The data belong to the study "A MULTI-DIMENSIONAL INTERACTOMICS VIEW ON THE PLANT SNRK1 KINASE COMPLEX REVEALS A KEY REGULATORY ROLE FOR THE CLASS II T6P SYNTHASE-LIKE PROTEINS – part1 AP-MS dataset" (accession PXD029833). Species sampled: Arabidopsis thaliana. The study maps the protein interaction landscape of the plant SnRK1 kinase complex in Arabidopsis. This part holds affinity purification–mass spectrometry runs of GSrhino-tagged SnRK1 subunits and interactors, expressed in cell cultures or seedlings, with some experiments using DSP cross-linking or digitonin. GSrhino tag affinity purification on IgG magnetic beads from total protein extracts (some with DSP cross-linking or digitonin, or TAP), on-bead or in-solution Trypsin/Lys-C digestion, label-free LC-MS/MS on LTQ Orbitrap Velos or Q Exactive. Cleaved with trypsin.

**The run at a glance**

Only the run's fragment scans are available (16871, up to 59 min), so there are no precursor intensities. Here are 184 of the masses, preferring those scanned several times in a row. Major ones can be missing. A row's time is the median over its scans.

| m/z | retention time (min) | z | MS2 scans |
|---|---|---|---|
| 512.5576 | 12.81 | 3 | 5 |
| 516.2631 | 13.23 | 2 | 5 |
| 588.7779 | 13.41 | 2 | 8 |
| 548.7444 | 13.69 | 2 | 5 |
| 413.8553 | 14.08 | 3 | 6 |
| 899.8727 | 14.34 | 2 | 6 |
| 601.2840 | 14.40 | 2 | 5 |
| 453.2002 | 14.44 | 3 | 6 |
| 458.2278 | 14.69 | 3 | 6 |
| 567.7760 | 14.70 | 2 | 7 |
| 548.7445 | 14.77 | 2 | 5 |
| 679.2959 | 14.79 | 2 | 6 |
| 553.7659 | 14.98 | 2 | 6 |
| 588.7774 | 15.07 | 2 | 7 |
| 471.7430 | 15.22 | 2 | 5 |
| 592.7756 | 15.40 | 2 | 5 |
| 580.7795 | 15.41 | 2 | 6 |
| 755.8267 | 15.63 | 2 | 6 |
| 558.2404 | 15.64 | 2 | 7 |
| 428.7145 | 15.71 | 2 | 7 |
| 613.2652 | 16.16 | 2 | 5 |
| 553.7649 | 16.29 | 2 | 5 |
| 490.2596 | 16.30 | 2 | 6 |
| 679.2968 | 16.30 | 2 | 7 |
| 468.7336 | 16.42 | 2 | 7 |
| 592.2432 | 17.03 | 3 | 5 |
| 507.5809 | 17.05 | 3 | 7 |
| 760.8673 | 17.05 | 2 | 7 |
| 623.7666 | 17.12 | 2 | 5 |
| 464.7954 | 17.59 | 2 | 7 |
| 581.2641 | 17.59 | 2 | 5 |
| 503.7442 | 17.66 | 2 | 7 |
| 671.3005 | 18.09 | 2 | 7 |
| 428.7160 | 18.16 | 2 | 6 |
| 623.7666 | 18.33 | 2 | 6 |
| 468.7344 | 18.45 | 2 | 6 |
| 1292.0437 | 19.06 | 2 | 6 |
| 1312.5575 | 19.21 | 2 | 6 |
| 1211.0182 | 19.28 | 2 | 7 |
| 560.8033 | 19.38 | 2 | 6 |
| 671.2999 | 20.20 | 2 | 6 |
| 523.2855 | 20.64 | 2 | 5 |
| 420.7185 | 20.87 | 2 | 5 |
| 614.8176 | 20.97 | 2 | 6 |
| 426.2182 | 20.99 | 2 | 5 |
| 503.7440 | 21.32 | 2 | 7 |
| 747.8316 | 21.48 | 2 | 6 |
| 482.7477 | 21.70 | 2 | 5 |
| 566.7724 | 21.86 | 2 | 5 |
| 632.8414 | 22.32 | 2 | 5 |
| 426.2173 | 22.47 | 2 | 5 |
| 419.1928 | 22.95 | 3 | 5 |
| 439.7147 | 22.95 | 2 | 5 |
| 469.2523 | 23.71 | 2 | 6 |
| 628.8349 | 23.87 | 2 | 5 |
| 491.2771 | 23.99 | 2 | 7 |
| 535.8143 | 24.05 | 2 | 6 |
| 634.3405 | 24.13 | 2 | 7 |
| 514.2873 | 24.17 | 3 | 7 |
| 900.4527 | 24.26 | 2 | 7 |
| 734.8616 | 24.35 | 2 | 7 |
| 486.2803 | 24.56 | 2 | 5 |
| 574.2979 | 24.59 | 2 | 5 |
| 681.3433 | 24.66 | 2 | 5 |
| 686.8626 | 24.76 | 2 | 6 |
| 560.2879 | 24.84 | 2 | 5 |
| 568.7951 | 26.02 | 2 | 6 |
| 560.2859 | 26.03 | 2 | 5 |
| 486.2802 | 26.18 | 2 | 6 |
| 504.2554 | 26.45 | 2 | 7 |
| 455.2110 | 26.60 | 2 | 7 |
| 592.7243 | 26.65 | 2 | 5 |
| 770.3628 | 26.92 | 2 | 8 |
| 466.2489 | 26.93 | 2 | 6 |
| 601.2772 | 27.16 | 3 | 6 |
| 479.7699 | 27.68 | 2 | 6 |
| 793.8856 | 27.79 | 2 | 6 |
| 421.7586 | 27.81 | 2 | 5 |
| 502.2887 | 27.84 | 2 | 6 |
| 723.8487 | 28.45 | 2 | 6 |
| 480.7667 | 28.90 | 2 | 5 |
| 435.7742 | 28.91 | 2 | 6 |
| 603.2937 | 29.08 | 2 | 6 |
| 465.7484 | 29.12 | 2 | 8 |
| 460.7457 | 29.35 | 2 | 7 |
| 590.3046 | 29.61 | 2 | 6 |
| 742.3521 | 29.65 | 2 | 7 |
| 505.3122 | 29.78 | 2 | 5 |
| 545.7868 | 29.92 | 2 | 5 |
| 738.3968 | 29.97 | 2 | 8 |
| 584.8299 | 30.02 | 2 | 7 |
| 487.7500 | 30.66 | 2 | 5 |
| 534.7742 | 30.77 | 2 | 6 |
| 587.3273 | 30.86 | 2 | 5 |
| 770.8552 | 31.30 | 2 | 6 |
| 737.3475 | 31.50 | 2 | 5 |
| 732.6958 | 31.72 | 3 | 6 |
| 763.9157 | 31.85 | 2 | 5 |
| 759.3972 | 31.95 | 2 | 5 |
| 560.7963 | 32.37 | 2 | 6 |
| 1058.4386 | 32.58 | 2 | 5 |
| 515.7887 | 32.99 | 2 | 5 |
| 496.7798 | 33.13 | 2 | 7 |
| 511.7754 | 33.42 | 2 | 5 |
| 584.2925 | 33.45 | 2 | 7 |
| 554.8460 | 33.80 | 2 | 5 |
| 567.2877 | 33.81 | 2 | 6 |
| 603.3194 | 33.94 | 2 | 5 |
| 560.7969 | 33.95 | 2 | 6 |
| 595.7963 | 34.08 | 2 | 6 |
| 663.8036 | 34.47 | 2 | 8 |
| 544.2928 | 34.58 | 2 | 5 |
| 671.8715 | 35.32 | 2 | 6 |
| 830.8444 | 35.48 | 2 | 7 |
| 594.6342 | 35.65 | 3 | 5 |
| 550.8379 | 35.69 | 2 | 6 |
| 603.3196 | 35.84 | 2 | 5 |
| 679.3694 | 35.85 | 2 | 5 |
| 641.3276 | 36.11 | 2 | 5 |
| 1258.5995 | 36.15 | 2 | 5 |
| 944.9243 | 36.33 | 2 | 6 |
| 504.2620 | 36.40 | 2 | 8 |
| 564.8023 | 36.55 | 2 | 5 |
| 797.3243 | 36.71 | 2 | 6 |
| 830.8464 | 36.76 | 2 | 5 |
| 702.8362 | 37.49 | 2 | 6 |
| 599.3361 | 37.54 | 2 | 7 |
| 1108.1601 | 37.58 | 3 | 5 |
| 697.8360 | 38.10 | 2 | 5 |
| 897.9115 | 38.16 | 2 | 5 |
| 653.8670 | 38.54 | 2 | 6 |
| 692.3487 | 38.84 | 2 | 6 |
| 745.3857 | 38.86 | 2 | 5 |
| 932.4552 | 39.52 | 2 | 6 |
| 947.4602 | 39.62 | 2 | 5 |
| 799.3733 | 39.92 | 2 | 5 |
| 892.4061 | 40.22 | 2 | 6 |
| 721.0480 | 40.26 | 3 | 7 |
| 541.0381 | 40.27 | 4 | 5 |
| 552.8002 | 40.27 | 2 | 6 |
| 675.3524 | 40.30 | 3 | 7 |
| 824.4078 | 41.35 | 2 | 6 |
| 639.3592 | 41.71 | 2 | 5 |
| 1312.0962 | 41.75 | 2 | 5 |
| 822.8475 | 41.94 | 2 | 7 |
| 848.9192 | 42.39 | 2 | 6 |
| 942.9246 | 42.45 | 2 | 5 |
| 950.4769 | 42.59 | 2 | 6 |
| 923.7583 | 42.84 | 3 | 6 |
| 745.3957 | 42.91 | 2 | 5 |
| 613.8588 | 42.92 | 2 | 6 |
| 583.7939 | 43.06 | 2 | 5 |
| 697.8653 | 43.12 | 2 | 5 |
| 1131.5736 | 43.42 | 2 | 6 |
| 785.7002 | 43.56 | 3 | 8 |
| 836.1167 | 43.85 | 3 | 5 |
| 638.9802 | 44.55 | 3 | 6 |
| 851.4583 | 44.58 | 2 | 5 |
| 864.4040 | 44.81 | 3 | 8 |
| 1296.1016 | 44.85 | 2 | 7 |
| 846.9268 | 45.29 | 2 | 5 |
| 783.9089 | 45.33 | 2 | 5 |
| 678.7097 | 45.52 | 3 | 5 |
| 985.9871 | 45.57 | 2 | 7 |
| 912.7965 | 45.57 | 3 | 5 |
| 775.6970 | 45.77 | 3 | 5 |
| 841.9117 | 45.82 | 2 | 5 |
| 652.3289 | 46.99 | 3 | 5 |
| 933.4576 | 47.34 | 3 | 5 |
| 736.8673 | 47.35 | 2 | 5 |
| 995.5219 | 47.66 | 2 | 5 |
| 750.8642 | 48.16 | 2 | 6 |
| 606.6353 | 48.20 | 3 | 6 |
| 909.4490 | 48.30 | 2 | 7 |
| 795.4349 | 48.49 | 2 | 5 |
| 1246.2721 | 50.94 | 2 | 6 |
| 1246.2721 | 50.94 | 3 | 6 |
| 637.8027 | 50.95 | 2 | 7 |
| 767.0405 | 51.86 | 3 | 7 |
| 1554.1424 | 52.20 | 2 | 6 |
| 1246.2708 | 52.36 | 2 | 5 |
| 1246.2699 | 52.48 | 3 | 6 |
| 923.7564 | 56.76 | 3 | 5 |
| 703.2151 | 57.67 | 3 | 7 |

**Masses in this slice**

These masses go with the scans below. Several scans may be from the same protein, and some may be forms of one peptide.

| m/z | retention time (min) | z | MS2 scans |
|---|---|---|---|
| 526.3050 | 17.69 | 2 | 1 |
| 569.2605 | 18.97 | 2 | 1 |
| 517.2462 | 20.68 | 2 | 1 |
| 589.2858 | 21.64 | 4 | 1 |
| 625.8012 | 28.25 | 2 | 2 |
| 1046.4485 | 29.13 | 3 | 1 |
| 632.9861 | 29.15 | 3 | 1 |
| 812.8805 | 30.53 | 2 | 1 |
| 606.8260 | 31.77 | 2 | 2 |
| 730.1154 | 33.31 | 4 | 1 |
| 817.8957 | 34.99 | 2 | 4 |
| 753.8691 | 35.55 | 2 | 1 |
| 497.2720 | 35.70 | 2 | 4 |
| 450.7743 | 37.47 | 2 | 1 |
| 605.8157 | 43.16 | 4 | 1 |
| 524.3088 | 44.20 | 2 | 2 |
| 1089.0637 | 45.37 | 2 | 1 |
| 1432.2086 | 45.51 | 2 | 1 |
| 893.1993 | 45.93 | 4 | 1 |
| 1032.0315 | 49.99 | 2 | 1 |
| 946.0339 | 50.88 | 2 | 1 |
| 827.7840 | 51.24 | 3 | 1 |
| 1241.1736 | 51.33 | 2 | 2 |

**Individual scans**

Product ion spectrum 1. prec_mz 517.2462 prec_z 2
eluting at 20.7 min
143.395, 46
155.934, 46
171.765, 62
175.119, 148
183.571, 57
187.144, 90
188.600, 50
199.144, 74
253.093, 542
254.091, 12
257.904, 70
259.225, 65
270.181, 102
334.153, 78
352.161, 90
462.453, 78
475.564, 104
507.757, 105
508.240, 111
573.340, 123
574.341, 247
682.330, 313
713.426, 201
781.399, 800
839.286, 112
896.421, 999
Candidate peptides:
- HDGIHDSPR | highly likely
Source protein: Alkaline/neutral invertase CINV1 (CINV1, Q9LQF2)
Ion assignments: y1 175.119, y7 781.399, y8 896.421, b2 253.093, p-H2O 2+ 508.240

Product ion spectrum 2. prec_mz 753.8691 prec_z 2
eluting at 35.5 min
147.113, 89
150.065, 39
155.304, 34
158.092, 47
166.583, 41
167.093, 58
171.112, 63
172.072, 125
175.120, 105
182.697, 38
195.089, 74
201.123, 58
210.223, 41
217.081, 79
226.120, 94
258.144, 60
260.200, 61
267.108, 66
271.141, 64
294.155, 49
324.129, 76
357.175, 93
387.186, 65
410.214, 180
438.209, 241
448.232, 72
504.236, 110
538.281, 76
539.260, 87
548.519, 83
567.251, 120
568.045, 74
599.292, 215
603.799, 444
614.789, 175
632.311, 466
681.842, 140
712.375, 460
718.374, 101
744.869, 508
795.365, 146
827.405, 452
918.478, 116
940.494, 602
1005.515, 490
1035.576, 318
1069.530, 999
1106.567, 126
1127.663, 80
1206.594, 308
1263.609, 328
Candidate peptides:
- GSVGHELDLGFGYR | almost certain
Source protein: Chorismate synthase (CBE1, Q56YR0)
Ion assignments: y1 175.120, y5 599.292, y6 712.375, y7 827.405, y8 940.494, y9 1069.530, y10 1206.594, y10 2+ 603.799, y11 1263.609, y11 2+ 632.311, y12 2+ 681.842, b5 438.209, b6 567.251, b8 795.365, y1-NH3 158.092, b3-H2O 226.120, a5 410.214, a6 539.260, p-H2O 2+ 744.869, GH-CO internal 167.093, LG internal 171.112, GH internal 195.089, HE internal 267.108, VGH internal 294.155, GHE internal 324.129

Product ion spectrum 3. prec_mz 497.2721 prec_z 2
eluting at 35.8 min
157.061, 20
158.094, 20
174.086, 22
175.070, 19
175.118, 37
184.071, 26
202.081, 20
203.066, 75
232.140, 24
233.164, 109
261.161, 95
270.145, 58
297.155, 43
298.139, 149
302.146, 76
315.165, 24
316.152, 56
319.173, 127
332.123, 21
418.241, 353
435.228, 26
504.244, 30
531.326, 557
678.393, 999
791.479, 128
Candidate peptides:
- DSLFEVKR | almost certain
Source protein: Protein trichome birefringence-like 14 (TBL14, Q0WPS0)
Ion assignments: y1 175.118, y4 531.326, y5 678.393, y6 791.479, b2 203.066, b3 316.152, y1-NH3 158.094, b3-H2O 298.139, a2 175.070, LF-CO internal 233.164, LF internal 261.161

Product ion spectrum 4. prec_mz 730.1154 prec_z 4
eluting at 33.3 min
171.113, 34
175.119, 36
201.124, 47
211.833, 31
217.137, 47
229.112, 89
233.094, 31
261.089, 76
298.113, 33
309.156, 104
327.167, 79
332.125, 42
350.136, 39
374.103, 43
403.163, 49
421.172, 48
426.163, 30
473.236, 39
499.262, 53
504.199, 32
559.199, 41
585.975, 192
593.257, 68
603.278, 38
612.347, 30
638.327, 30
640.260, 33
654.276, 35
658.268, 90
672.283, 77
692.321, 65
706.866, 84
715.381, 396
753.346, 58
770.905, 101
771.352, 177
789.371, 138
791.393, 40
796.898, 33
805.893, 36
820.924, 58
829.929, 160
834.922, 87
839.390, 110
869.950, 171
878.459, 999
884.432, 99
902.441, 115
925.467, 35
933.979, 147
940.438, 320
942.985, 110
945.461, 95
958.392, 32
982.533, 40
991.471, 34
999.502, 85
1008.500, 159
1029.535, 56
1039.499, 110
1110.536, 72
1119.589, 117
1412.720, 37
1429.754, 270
Candidate peptides:
- IDSESGTVIMEPTQPNVHEQLINHTK | highly likely
Source protein: Eukaryotic translation initiation factor 3 subunit E (TIF3E1, Q9C5Z3)
Ion assignments: y4 499.262, y5 612.347, y8 982.533, y9 1119.589, y12 1429.754, y12 2+ 715.381, y14 2+ 829.929, y15 2+ 878.459, y15 3+ 585.975, y16 2+ 942.985, y17 2+ 1008.500, b9 902.441, y12-NH3 1412.720, y12-NH3 2+ 706.866, y14-H2O 2+ 820.924, y15-NH3 2+ 869.950, y16-H2O 2+ 933.979, y17-H2O 2+ 999.502, b7-H2O 672.283, b8-H2O 771.352, b9-H2O 884.432, a2 201.124, ME-CO internal 233.094, ME internal 261.089, PTQ-H2O internal 309.156, PTQ internal 327.167

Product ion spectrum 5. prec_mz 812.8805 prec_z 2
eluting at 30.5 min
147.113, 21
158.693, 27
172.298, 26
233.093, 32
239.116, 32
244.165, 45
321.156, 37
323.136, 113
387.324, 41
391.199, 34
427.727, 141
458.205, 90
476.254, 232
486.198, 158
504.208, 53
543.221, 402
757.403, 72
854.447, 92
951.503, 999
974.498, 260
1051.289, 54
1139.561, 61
Candidate peptides:
- (pyro)-QPNYGMPPPGSQVNR | highly likely
Source protein: Chorismate synthase (CBE1, Q56YR0)
Ion assignments: y8 854.447, y8 2+ 427.727, y9 951.503, y9 2+ 476.254, y11 1139.561, b3 323.136, b4 486.198, b5 543.221, a4 458.205

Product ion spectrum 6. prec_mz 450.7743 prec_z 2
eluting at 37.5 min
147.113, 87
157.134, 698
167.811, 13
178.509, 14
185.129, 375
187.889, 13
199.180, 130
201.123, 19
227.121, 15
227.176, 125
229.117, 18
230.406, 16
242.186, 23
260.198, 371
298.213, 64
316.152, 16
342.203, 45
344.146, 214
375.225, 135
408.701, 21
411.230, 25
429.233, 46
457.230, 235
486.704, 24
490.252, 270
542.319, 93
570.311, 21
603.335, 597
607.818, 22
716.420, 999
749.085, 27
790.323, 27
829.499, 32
Candidate peptides:
- ALLLDDLK | almost certain
Source protein: Peroxiredoxin-2B (PRXIIB, Q9XEX2)
Ion assignments: y1 147.113, y2 260.198, y3 375.225, y4 490.252, y5 603.335, y6 716.420, y7 829.499, b2 185.129, b3 298.213, y2-H2O 242.186, a2 157.134, LL-CO internal 199.180, LD-CO internal 201.123, LL internal 227.176, LD internal 229.117, LLD internal 342.203, LDD internal 344.146, LLDD internal 457.230

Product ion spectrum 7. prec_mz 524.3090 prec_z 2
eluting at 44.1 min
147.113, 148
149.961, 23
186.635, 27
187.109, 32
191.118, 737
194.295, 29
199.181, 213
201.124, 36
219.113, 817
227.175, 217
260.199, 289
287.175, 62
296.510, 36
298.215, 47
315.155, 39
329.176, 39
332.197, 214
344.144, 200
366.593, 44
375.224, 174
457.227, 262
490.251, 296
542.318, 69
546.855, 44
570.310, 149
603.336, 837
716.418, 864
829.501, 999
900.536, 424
Compared with scan 6, the neutral mass is about 147.07 Da heavier. Shared peaks include scan 6's y1, y2, y3, y4, y5, y6 and y7. Shifted by that mass: that scan's b2 to 332.197 (b3 here).
Candidate peptides:
- FALLLDDLK | almost certain
Source protein: Peroxiredoxin-2B (PRXIIB, Q9XEX2)
Ion assignments: y1 147.113, y2 260.199, y3 375.224, y4 490.251, y5 603.336, y6 716.418, y7 829.501, y8 900.536, b2 219.113, b3 332.197, a2 191.118, LL-CO internal 199.181, LL internal 227.175, ALL internal 298.215, LDD internal 344.144, LLDD internal 457.227

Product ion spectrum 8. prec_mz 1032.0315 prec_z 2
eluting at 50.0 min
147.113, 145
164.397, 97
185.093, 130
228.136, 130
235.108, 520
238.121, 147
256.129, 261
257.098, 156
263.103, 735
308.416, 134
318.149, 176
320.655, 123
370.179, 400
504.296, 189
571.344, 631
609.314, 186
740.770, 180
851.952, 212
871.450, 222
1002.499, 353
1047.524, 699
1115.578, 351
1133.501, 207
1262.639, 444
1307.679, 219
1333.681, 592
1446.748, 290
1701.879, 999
Candidate peptides:
- DFVPSALAFLMNGEPDIVK | almost certain
Source protein: Alkaline/neutral invertase CINV1 (CINV1, Q9LQF2) (or a close relative)
Ion assignments: y1 147.113, y5 571.344, y8 871.450, y9 1002.499, y10 1115.578, y11 1262.639, y12 1333.681, y13 1446.748, y16 1701.879, b2 263.103, a2 235.108, PS internal 185.093, PSA internal 256.129

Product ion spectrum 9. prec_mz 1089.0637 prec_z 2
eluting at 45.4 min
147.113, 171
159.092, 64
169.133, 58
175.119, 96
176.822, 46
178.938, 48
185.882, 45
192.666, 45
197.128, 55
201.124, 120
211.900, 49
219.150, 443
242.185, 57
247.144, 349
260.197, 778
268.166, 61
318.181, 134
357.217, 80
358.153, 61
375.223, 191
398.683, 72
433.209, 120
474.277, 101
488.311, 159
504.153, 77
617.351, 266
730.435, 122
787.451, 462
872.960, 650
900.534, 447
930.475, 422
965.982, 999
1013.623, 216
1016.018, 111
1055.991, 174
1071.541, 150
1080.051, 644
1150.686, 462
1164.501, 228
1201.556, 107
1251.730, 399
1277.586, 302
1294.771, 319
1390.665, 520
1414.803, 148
Candidate peptides:
- FVADGSGEYTHLLGLELDLK | almost certain
Source protein: Peroxiredoxin-2B (PRXIIB, Q9XEX2) (or a close relative)
Ion assignments: y1 147.113, y2 260.197, y3 375.223, y4 488.311, y5 617.351, y6 730.435, y7 787.451, y8 900.534, y9 1013.623, y10 1150.686, y11 1251.730, y12 1414.803, y16 2+ 872.960, y17 2+ 930.475, y18 2+ 965.982, b2 247.144, b3 318.181, b4 433.209, b11 1164.501, b12 1277.586, b13 1390.665, b19 2+ 1016.018, y2-H2O 242.185, y3-H2O 357.217, a2 219.150, p-H2O 2+ 1080.051

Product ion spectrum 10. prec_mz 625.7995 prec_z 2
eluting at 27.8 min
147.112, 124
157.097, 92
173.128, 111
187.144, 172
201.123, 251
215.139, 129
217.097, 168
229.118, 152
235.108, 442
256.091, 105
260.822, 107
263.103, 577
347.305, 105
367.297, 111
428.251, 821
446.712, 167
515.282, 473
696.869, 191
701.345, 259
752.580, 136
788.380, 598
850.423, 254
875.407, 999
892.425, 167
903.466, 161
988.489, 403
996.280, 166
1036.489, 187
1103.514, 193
Candidate peptides:
- FDLSSADSPPSK | almost certain
Source protein: Protein-tyrosine-phosphatase PTP1 (PTP1, O82656)
Ion assignments: y1 147.112, y4 428.251, y5 515.282, y7 701.345, y8 788.380, y9 875.407, y10 988.489, y11 1103.514, b2 263.103, a2 235.108, LS-CO internal 173.128, LS internal 201.123, DL internal 229.118

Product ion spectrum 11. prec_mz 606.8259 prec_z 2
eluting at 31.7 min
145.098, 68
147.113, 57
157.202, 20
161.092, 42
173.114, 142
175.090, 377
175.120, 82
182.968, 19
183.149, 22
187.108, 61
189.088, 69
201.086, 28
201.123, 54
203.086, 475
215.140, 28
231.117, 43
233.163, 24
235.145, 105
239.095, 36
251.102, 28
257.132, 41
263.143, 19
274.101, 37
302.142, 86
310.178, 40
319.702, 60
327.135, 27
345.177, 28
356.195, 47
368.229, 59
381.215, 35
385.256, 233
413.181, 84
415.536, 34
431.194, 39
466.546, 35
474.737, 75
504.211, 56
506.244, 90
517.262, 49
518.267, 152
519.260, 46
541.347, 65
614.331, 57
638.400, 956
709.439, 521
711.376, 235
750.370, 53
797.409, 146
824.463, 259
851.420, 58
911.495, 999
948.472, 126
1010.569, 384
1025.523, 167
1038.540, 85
Candidate peptides:
- AMVSDAPGVPLR | almost certain
Source protein: Chorismate synthase (CBE1, Q56YR0)
Ion assignments: y1 175.120, y3 385.256, y5 541.347, y6 638.400, y6 2+ 319.702, y7 709.439, y8 824.463, y9 911.495, y10 1010.569, b2 203.086, b5 504.211, b11 1038.540, y3-NH3 368.229, a2 175.090, VS internal 187.108, MV internal 231.117

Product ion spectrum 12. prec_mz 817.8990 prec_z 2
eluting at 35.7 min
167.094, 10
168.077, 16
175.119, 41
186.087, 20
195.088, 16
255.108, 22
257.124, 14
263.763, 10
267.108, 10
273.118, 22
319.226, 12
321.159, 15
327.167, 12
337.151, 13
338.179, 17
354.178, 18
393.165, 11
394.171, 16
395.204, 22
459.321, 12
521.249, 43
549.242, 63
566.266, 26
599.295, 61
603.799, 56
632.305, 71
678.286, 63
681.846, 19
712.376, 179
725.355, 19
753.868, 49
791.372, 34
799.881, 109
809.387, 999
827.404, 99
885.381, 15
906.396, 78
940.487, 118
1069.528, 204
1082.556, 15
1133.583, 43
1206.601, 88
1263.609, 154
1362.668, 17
Compared with scan 2, this peptide measures about 128.06 Da heavier. Shared peaks include scan 2's y7, y8, y9, y10, y10 2+, y11, y11 2+ and y12 2+. Moved by the same mass: that scan's b5 to 566.266 (b6 here).
Candidate peptides:
- QGSVGHELDLGFGYR | almost certain
Source protein: Chorismate synthase (CBE1, Q56YR0)
Ion assignments: y1 175.119, y2 338.179, y3 395.204, y5 599.295, y6 712.376, y7 827.404, y8 940.487, y9 1069.528, y10 1206.601, y10 2+ 603.799, y11 1263.609, y11 2+ 632.305, y12 1362.668, y12 2+ 681.846, y13 2+ 725.355, y14 2+ 753.868, b2 186.087, b3 273.118, b6 566.266, y2-NH3 321.159, b2-H2O 168.077, b3-H2O 255.108, b4-H2O 354.178, b6-NH3 549.242, b7-NH3 678.286, b8-NH3 791.372, b9-NH3 906.396, p-NH3 2+ 809.387, GH-CO internal 167.094, GH internal 195.088, HE internal 267.108

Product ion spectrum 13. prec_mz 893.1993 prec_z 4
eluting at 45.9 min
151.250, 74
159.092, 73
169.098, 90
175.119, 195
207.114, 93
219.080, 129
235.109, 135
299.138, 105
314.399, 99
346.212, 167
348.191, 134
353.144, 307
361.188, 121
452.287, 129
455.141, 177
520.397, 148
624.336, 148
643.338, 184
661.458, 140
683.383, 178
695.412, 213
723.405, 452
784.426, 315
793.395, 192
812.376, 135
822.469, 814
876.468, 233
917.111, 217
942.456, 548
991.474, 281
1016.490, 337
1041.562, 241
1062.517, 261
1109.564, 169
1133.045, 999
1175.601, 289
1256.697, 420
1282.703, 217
Candidate peptides:
- APIAVGDVVPDGTISFFDENDQLQTASVHSLAAGK | highly likely
Source protein: Peroxiredoxin-2B (PRXIIB, Q9XEX2)
Ion assignments: y4 346.212, y7 683.383, y11 1041.562, y13 1282.703, y18 2+ 942.456, y21 2+ 1133.045, y22 3+ 793.395, b2 169.098, b5 452.287, b7 624.336, b8 723.405, b9 822.469, a8 695.412, SF-CO internal 207.114, SF internal 235.109, ISF internal 348.191

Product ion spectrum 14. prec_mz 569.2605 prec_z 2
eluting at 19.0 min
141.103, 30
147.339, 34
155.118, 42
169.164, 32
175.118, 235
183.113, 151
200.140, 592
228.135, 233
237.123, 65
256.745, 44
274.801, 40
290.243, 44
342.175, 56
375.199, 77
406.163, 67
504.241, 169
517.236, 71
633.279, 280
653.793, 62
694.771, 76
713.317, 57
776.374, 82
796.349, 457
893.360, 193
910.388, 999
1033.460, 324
Candidate peptides:
- NLNYEEAER | almost certain
Source protein: Eukaryotic translation initiation factor 3 subunit E (TIF3E1, Q9C5Z3)
Ion assignments: y1 175.118, y3 375.199, y4 504.241, y5 633.279, y6 796.349, y7 910.388, b2 228.135, b3 342.175, y7-NH3 893.360, a2 200.140

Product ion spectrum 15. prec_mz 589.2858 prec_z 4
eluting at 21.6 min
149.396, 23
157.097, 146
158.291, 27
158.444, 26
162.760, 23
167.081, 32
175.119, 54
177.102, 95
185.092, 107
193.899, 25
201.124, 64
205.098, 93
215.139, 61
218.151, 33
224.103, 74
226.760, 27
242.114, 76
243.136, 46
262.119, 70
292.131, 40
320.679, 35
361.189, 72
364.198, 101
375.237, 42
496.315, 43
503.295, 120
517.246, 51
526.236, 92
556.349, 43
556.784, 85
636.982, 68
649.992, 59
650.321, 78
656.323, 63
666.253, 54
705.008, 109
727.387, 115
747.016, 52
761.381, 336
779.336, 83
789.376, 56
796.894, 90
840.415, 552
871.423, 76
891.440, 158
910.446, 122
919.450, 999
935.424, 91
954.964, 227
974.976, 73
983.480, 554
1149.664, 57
Candidate peptides:
- PSGFGAGTSAPRPQSNDSHQLSR | almost certain
Source protein: Chorismate synthase (CBE1, Q56YR0)
Ion assignments: y1 175.119, y3 375.237, y4 503.295, y5 2+ 320.679, y6 727.387, y6 2+ 364.198, y6 3+ 243.136, y13 2+ 761.381, y14 2+ 796.894, y15 2+ 840.415, y17 2+ 919.450, y18 2+ 954.964, y18 3+ 636.982, y19 2+ 983.480, y20 3+ 705.008, b2 185.092, b3 242.114, b6 517.246, b14 2+ 656.323, y17-H2O 2+ 910.446, y19-NH3 2+ 974.976, b2-H2O 167.081, b3-H2O 224.103, a2 157.097, GF-CO internal 177.102, LS internal 201.124, GF internal 205.098, GFG internal 262.119, SGF internal 292.131

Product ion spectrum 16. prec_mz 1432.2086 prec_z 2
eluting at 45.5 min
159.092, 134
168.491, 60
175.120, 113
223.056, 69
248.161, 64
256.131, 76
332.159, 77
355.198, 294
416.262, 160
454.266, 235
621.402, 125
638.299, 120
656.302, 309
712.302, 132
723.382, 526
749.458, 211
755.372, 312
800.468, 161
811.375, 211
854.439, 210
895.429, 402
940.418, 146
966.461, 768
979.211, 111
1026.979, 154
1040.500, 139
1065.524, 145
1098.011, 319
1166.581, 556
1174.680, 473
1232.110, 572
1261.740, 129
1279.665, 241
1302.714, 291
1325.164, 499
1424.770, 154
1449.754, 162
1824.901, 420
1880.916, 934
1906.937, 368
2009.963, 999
Candidate peptides:
- APNGDAWVEANGQQYSPSQIGAFILTK isolated at M+1 | more likely than not
- APNGDAWVEAN(deam)GQQYSPSQIGAFILTK | less likely
The extra dalton could be deamidation or an isotope peak.
Source protein: Heat shock 70 kDa protein 10, mitochondrial (HSP70-10, Q9LDZ0)
Ion assignments (top candidate): y2 248.161, y5 621.402, y7 749.458, y11 1174.680, y12 1261.740, y13 1424.770, b7 712.302, b8 811.375, b9 940.418, imm(W) 159.092

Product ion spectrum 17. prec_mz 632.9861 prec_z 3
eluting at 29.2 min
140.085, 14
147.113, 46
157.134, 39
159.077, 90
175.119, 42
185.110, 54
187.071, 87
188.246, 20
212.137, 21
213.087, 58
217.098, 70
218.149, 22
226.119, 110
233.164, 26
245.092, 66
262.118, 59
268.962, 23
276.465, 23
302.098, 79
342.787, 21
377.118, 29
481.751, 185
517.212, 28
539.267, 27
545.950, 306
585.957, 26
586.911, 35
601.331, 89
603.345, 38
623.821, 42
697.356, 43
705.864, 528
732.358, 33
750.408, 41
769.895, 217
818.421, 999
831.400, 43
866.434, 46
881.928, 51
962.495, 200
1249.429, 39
Candidate peptides:
- FNPQFPNQRPSPPQSR | highly likely
Source protein: Translation initiation factor 3 N-terminal domain-containing protein (C24_LOCUS3374, A0A5S9WNK7)
Ion assignments: y1 175.119, y12 2+ 705.864, y13 2+ 769.895, y14 3+ 545.950, b2 262.118, y11-NH3 2+ 623.821, y12-NH3 2+ 697.356, y15-H2O 2+ 866.434, b2-NH3 245.092, PQ internal 226.119

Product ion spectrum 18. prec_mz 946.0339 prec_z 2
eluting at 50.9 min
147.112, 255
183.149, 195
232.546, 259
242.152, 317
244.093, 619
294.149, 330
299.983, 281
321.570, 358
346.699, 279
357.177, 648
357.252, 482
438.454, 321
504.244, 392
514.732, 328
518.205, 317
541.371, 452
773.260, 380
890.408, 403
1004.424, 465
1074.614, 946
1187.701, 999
Candidate peptides:
- QDLFSLLGVDYVIAPLK | almost certain
Source protein: transaldolase (At1g12230, F4IC59)
Ion assignments: y1 147.112, y3 357.252, y5 541.371, y10 1074.614, y11 1187.701, b2 244.093, b3 357.177, b4 504.244

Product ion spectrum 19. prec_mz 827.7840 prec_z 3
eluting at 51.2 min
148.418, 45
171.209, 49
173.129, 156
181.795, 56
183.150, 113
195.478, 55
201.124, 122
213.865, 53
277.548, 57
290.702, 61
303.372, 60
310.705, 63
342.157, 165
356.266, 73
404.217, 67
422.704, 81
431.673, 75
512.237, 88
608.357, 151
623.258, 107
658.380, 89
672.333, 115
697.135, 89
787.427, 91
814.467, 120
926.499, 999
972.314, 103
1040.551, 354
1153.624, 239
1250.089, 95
Candidate peptides:
- SLEEAAAPLVSFLLNPNAVQELR | about even
Source protein: Eukaryotic translation initiation factor 3 subunit E (TIF3E1, Q9C5Z3), if the peptide is right
Ion assignments: y8 926.499, y9 1040.551, y10 1153.624, b2 201.124, b7 672.333, b5-H2O 512.237, a2 173.129

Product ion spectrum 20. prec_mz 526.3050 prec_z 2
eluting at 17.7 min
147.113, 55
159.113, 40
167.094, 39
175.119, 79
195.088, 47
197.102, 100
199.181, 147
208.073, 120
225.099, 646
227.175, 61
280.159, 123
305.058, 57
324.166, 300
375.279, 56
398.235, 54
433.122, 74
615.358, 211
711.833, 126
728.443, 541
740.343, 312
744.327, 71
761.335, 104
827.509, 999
Candidate peptides:
- SHVIQQAIR | almost certain
Source protein: Translocase of chloroplast 132, chloroplastic (TOC132, Q9SLF3) (or a close relative)
Ion assignments: y1 175.119, y5 615.358, y6 728.443, y7 827.509, b2 225.099, b3 324.166, a2 197.102

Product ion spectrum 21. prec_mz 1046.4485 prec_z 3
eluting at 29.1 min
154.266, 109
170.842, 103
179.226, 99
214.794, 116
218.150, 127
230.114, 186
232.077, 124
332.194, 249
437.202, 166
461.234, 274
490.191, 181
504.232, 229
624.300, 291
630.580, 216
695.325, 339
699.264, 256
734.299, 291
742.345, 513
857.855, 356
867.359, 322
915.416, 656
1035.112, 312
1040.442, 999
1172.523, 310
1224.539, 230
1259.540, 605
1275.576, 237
Candidate peptides:
- QENSEGAQEHQYTFTQSEQGYAYENAK | highly likely
Source protein: GBF-interacting protein 1 N-terminal domain-containing protein (At1g29370, A0A178WAI2)
Ion assignments: y2 218.150, y3 332.194, y4 461.234, y5 624.300, y6 695.325, y8 915.416, y10 1172.523, y11 1259.540, y22 2+ 1275.576, b7-NH3 699.264, b15-NH3 2+ 867.359, a2 230.114, p-H2O 3+ 1040.442

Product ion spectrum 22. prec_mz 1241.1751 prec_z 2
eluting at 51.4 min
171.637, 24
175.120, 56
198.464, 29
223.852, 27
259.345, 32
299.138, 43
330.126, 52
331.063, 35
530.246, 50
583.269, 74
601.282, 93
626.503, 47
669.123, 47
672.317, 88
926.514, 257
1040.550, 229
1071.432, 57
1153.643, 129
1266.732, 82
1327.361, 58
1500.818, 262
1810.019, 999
Candidate peptides:
- SLEEAAAPLVSFLLNPNAVQELR | highly likely
Source protein: Eukaryotic translation initiation factor 3 subunit E (TIF3E1, Q9C5Z3)
Ion assignments: y1 175.120, y8 926.514, y9 1040.550, y10 1153.643, y11 1266.732, y13 1500.818, y16 1810.019, b5 530.246, b6 601.282, b7 672.317, b6-H2O 583.269

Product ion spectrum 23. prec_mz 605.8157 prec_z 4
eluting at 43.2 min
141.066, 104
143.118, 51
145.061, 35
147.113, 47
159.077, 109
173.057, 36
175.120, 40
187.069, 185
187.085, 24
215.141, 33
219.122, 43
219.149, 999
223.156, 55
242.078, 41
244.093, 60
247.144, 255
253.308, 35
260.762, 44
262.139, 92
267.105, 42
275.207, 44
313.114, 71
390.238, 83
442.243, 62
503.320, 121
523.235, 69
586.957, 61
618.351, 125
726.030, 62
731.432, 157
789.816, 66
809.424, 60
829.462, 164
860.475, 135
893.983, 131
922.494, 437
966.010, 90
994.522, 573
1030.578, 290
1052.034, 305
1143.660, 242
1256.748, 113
Against scan 9, the neutral mass is about 243.12 Da heavier. The peaks in common include scan 9's b2 and y1. Shifted by that mass: that scan's y2 to 503.320 (y4 here), y3 to 618.351 (y5 here), y4 to 731.432 (y6 here), y5 to 860.475 (y7 here), y7 to 1030.578 (y9 here).
Candidate peptides:
- FVADGSGEYTHLLGLELDLKDK | almost certain
Source protein: Peroxiredoxin-2B (PRXIIB, Q9XEX2) (or a close relative)
Ion assignments: y1 147.113, y2 262.139, y3 390.238, y4 503.320, y5 618.351, y6 731.432, y7 860.475, y9 1030.578, y10 1143.660, y11 1256.748, y14 2+ 829.462, y15 2+ 893.983, y16 2+ 922.494, y17 2+ 966.010, y18 2+ 994.522, y19 2+ 1052.034, b2 247.144, a2 219.149, GS internal 145.061, DG internal 173.057, ADG internal 244.093

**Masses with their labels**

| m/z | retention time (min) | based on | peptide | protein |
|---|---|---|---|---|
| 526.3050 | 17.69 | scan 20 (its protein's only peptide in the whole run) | SHVIQQAIR | TOC132 (or a close relative) (rests on one peptide) |
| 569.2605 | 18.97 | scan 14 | NLNYEEAER | TIF3E1 |
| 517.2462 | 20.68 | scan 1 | HDGIHDSPR | CINV1 |
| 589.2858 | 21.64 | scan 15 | PSGFGAGTSAPRPQSNDSHQLSR | CBE1 |
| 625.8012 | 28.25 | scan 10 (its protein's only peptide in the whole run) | FDLSSADSPPSK | PTP1 (rests on one peptide) |
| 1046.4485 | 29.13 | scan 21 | QENSEGAQEHQYTFTQSEQGYAYENAK | GBF-interacting protein 1 N-terminal domain-containing protein (A0A178WAI2) |
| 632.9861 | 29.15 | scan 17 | FNPQFPNQRPSPPQSR | Translation initiation factor 3 N-terminal domain-containing protein (A0A5S9WNK7) |
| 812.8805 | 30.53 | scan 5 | (pyro)-QPNYGMPPPGSQVNR | CBE1 |
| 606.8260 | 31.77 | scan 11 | AMVSDAPGVPLR | CBE1 |
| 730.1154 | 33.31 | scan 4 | IDSESGTVIMEPTQPNVHEQLINHTK | TIF3E1 |
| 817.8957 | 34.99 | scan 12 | QGSVGHELDLGFGYR | CBE1 |
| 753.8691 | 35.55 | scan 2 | GSVGHELDLGFGYR | CBE1 |
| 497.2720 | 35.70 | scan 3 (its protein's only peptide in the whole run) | DSLFEVKR | TBL14 (rests on one peptide) |
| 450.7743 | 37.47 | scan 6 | ALLLDDLK | PRXIIB |
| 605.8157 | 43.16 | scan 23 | FVADGSGEYTHLLGLELDLKDK | PRXIIB (or a close relative) |
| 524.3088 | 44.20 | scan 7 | FALLLDDLK | PRXIIB |
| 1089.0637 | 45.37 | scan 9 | FVADGSGEYTHLLGLELDLK | PRXIIB (or a close relative) |
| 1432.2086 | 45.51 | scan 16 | APNGDAWVEANGQQYSPSQIGAFILTK isolated at M+1 (uncertain) | HSP70-10 |
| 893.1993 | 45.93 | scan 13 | APIAVGDVVPDGTISFFDENDQLQTASVHSLAAGK | PRXIIB |
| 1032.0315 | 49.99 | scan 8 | DFVPSALAFLMNGEPDIVK | CINV1 (or a close relative) |
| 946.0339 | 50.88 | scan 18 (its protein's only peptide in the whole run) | QDLFSLLGVDYVIAPLK | transaldolase (F4IC59) (rests on one peptide) |
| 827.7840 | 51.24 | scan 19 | SLEEAAAPLVSFLLNPNAVQELR (uncertain) | TIF3E1, if the peptide is right |
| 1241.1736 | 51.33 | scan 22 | SLEEAAAPLVSFLLNPNAVQELR | TIF3E1 |

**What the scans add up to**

- Scans 1 and 8: 2 peptides of Alkaline/neutral invertase CINV1 (CINV1, Q9LQF2). These scans cover residues 55-63 and 127-145 of its 551 residues. 1 of the peptides could also come from a close relative.
- Scans 2, 5, 11, 12 and 15: 5 peptides of Chorismate synthase (CBE1, Q56YR0). These scans cover residues 159-181, 690-701, 928-942 and 977-991 of its 991 residues.
- Scans 4, 14 and 22: 3 peptides of Eukaryotic translation initiation factor 3 subunit E (TIF3E1, Q9C5Z3). These scans cover residues 88-110, 370-378 and 393-418 of its 441 residues. Scan 19 may belong here too.
- Scans 6, 7, 9, 13 and 23: 5 peptides of Peroxiredoxin-2B (PRXIIB, Q9XEX2). These scans cover residues 2-36, 100-121 and 130-138 of its 162 residues. 2 of the peptides could also come from a close relative.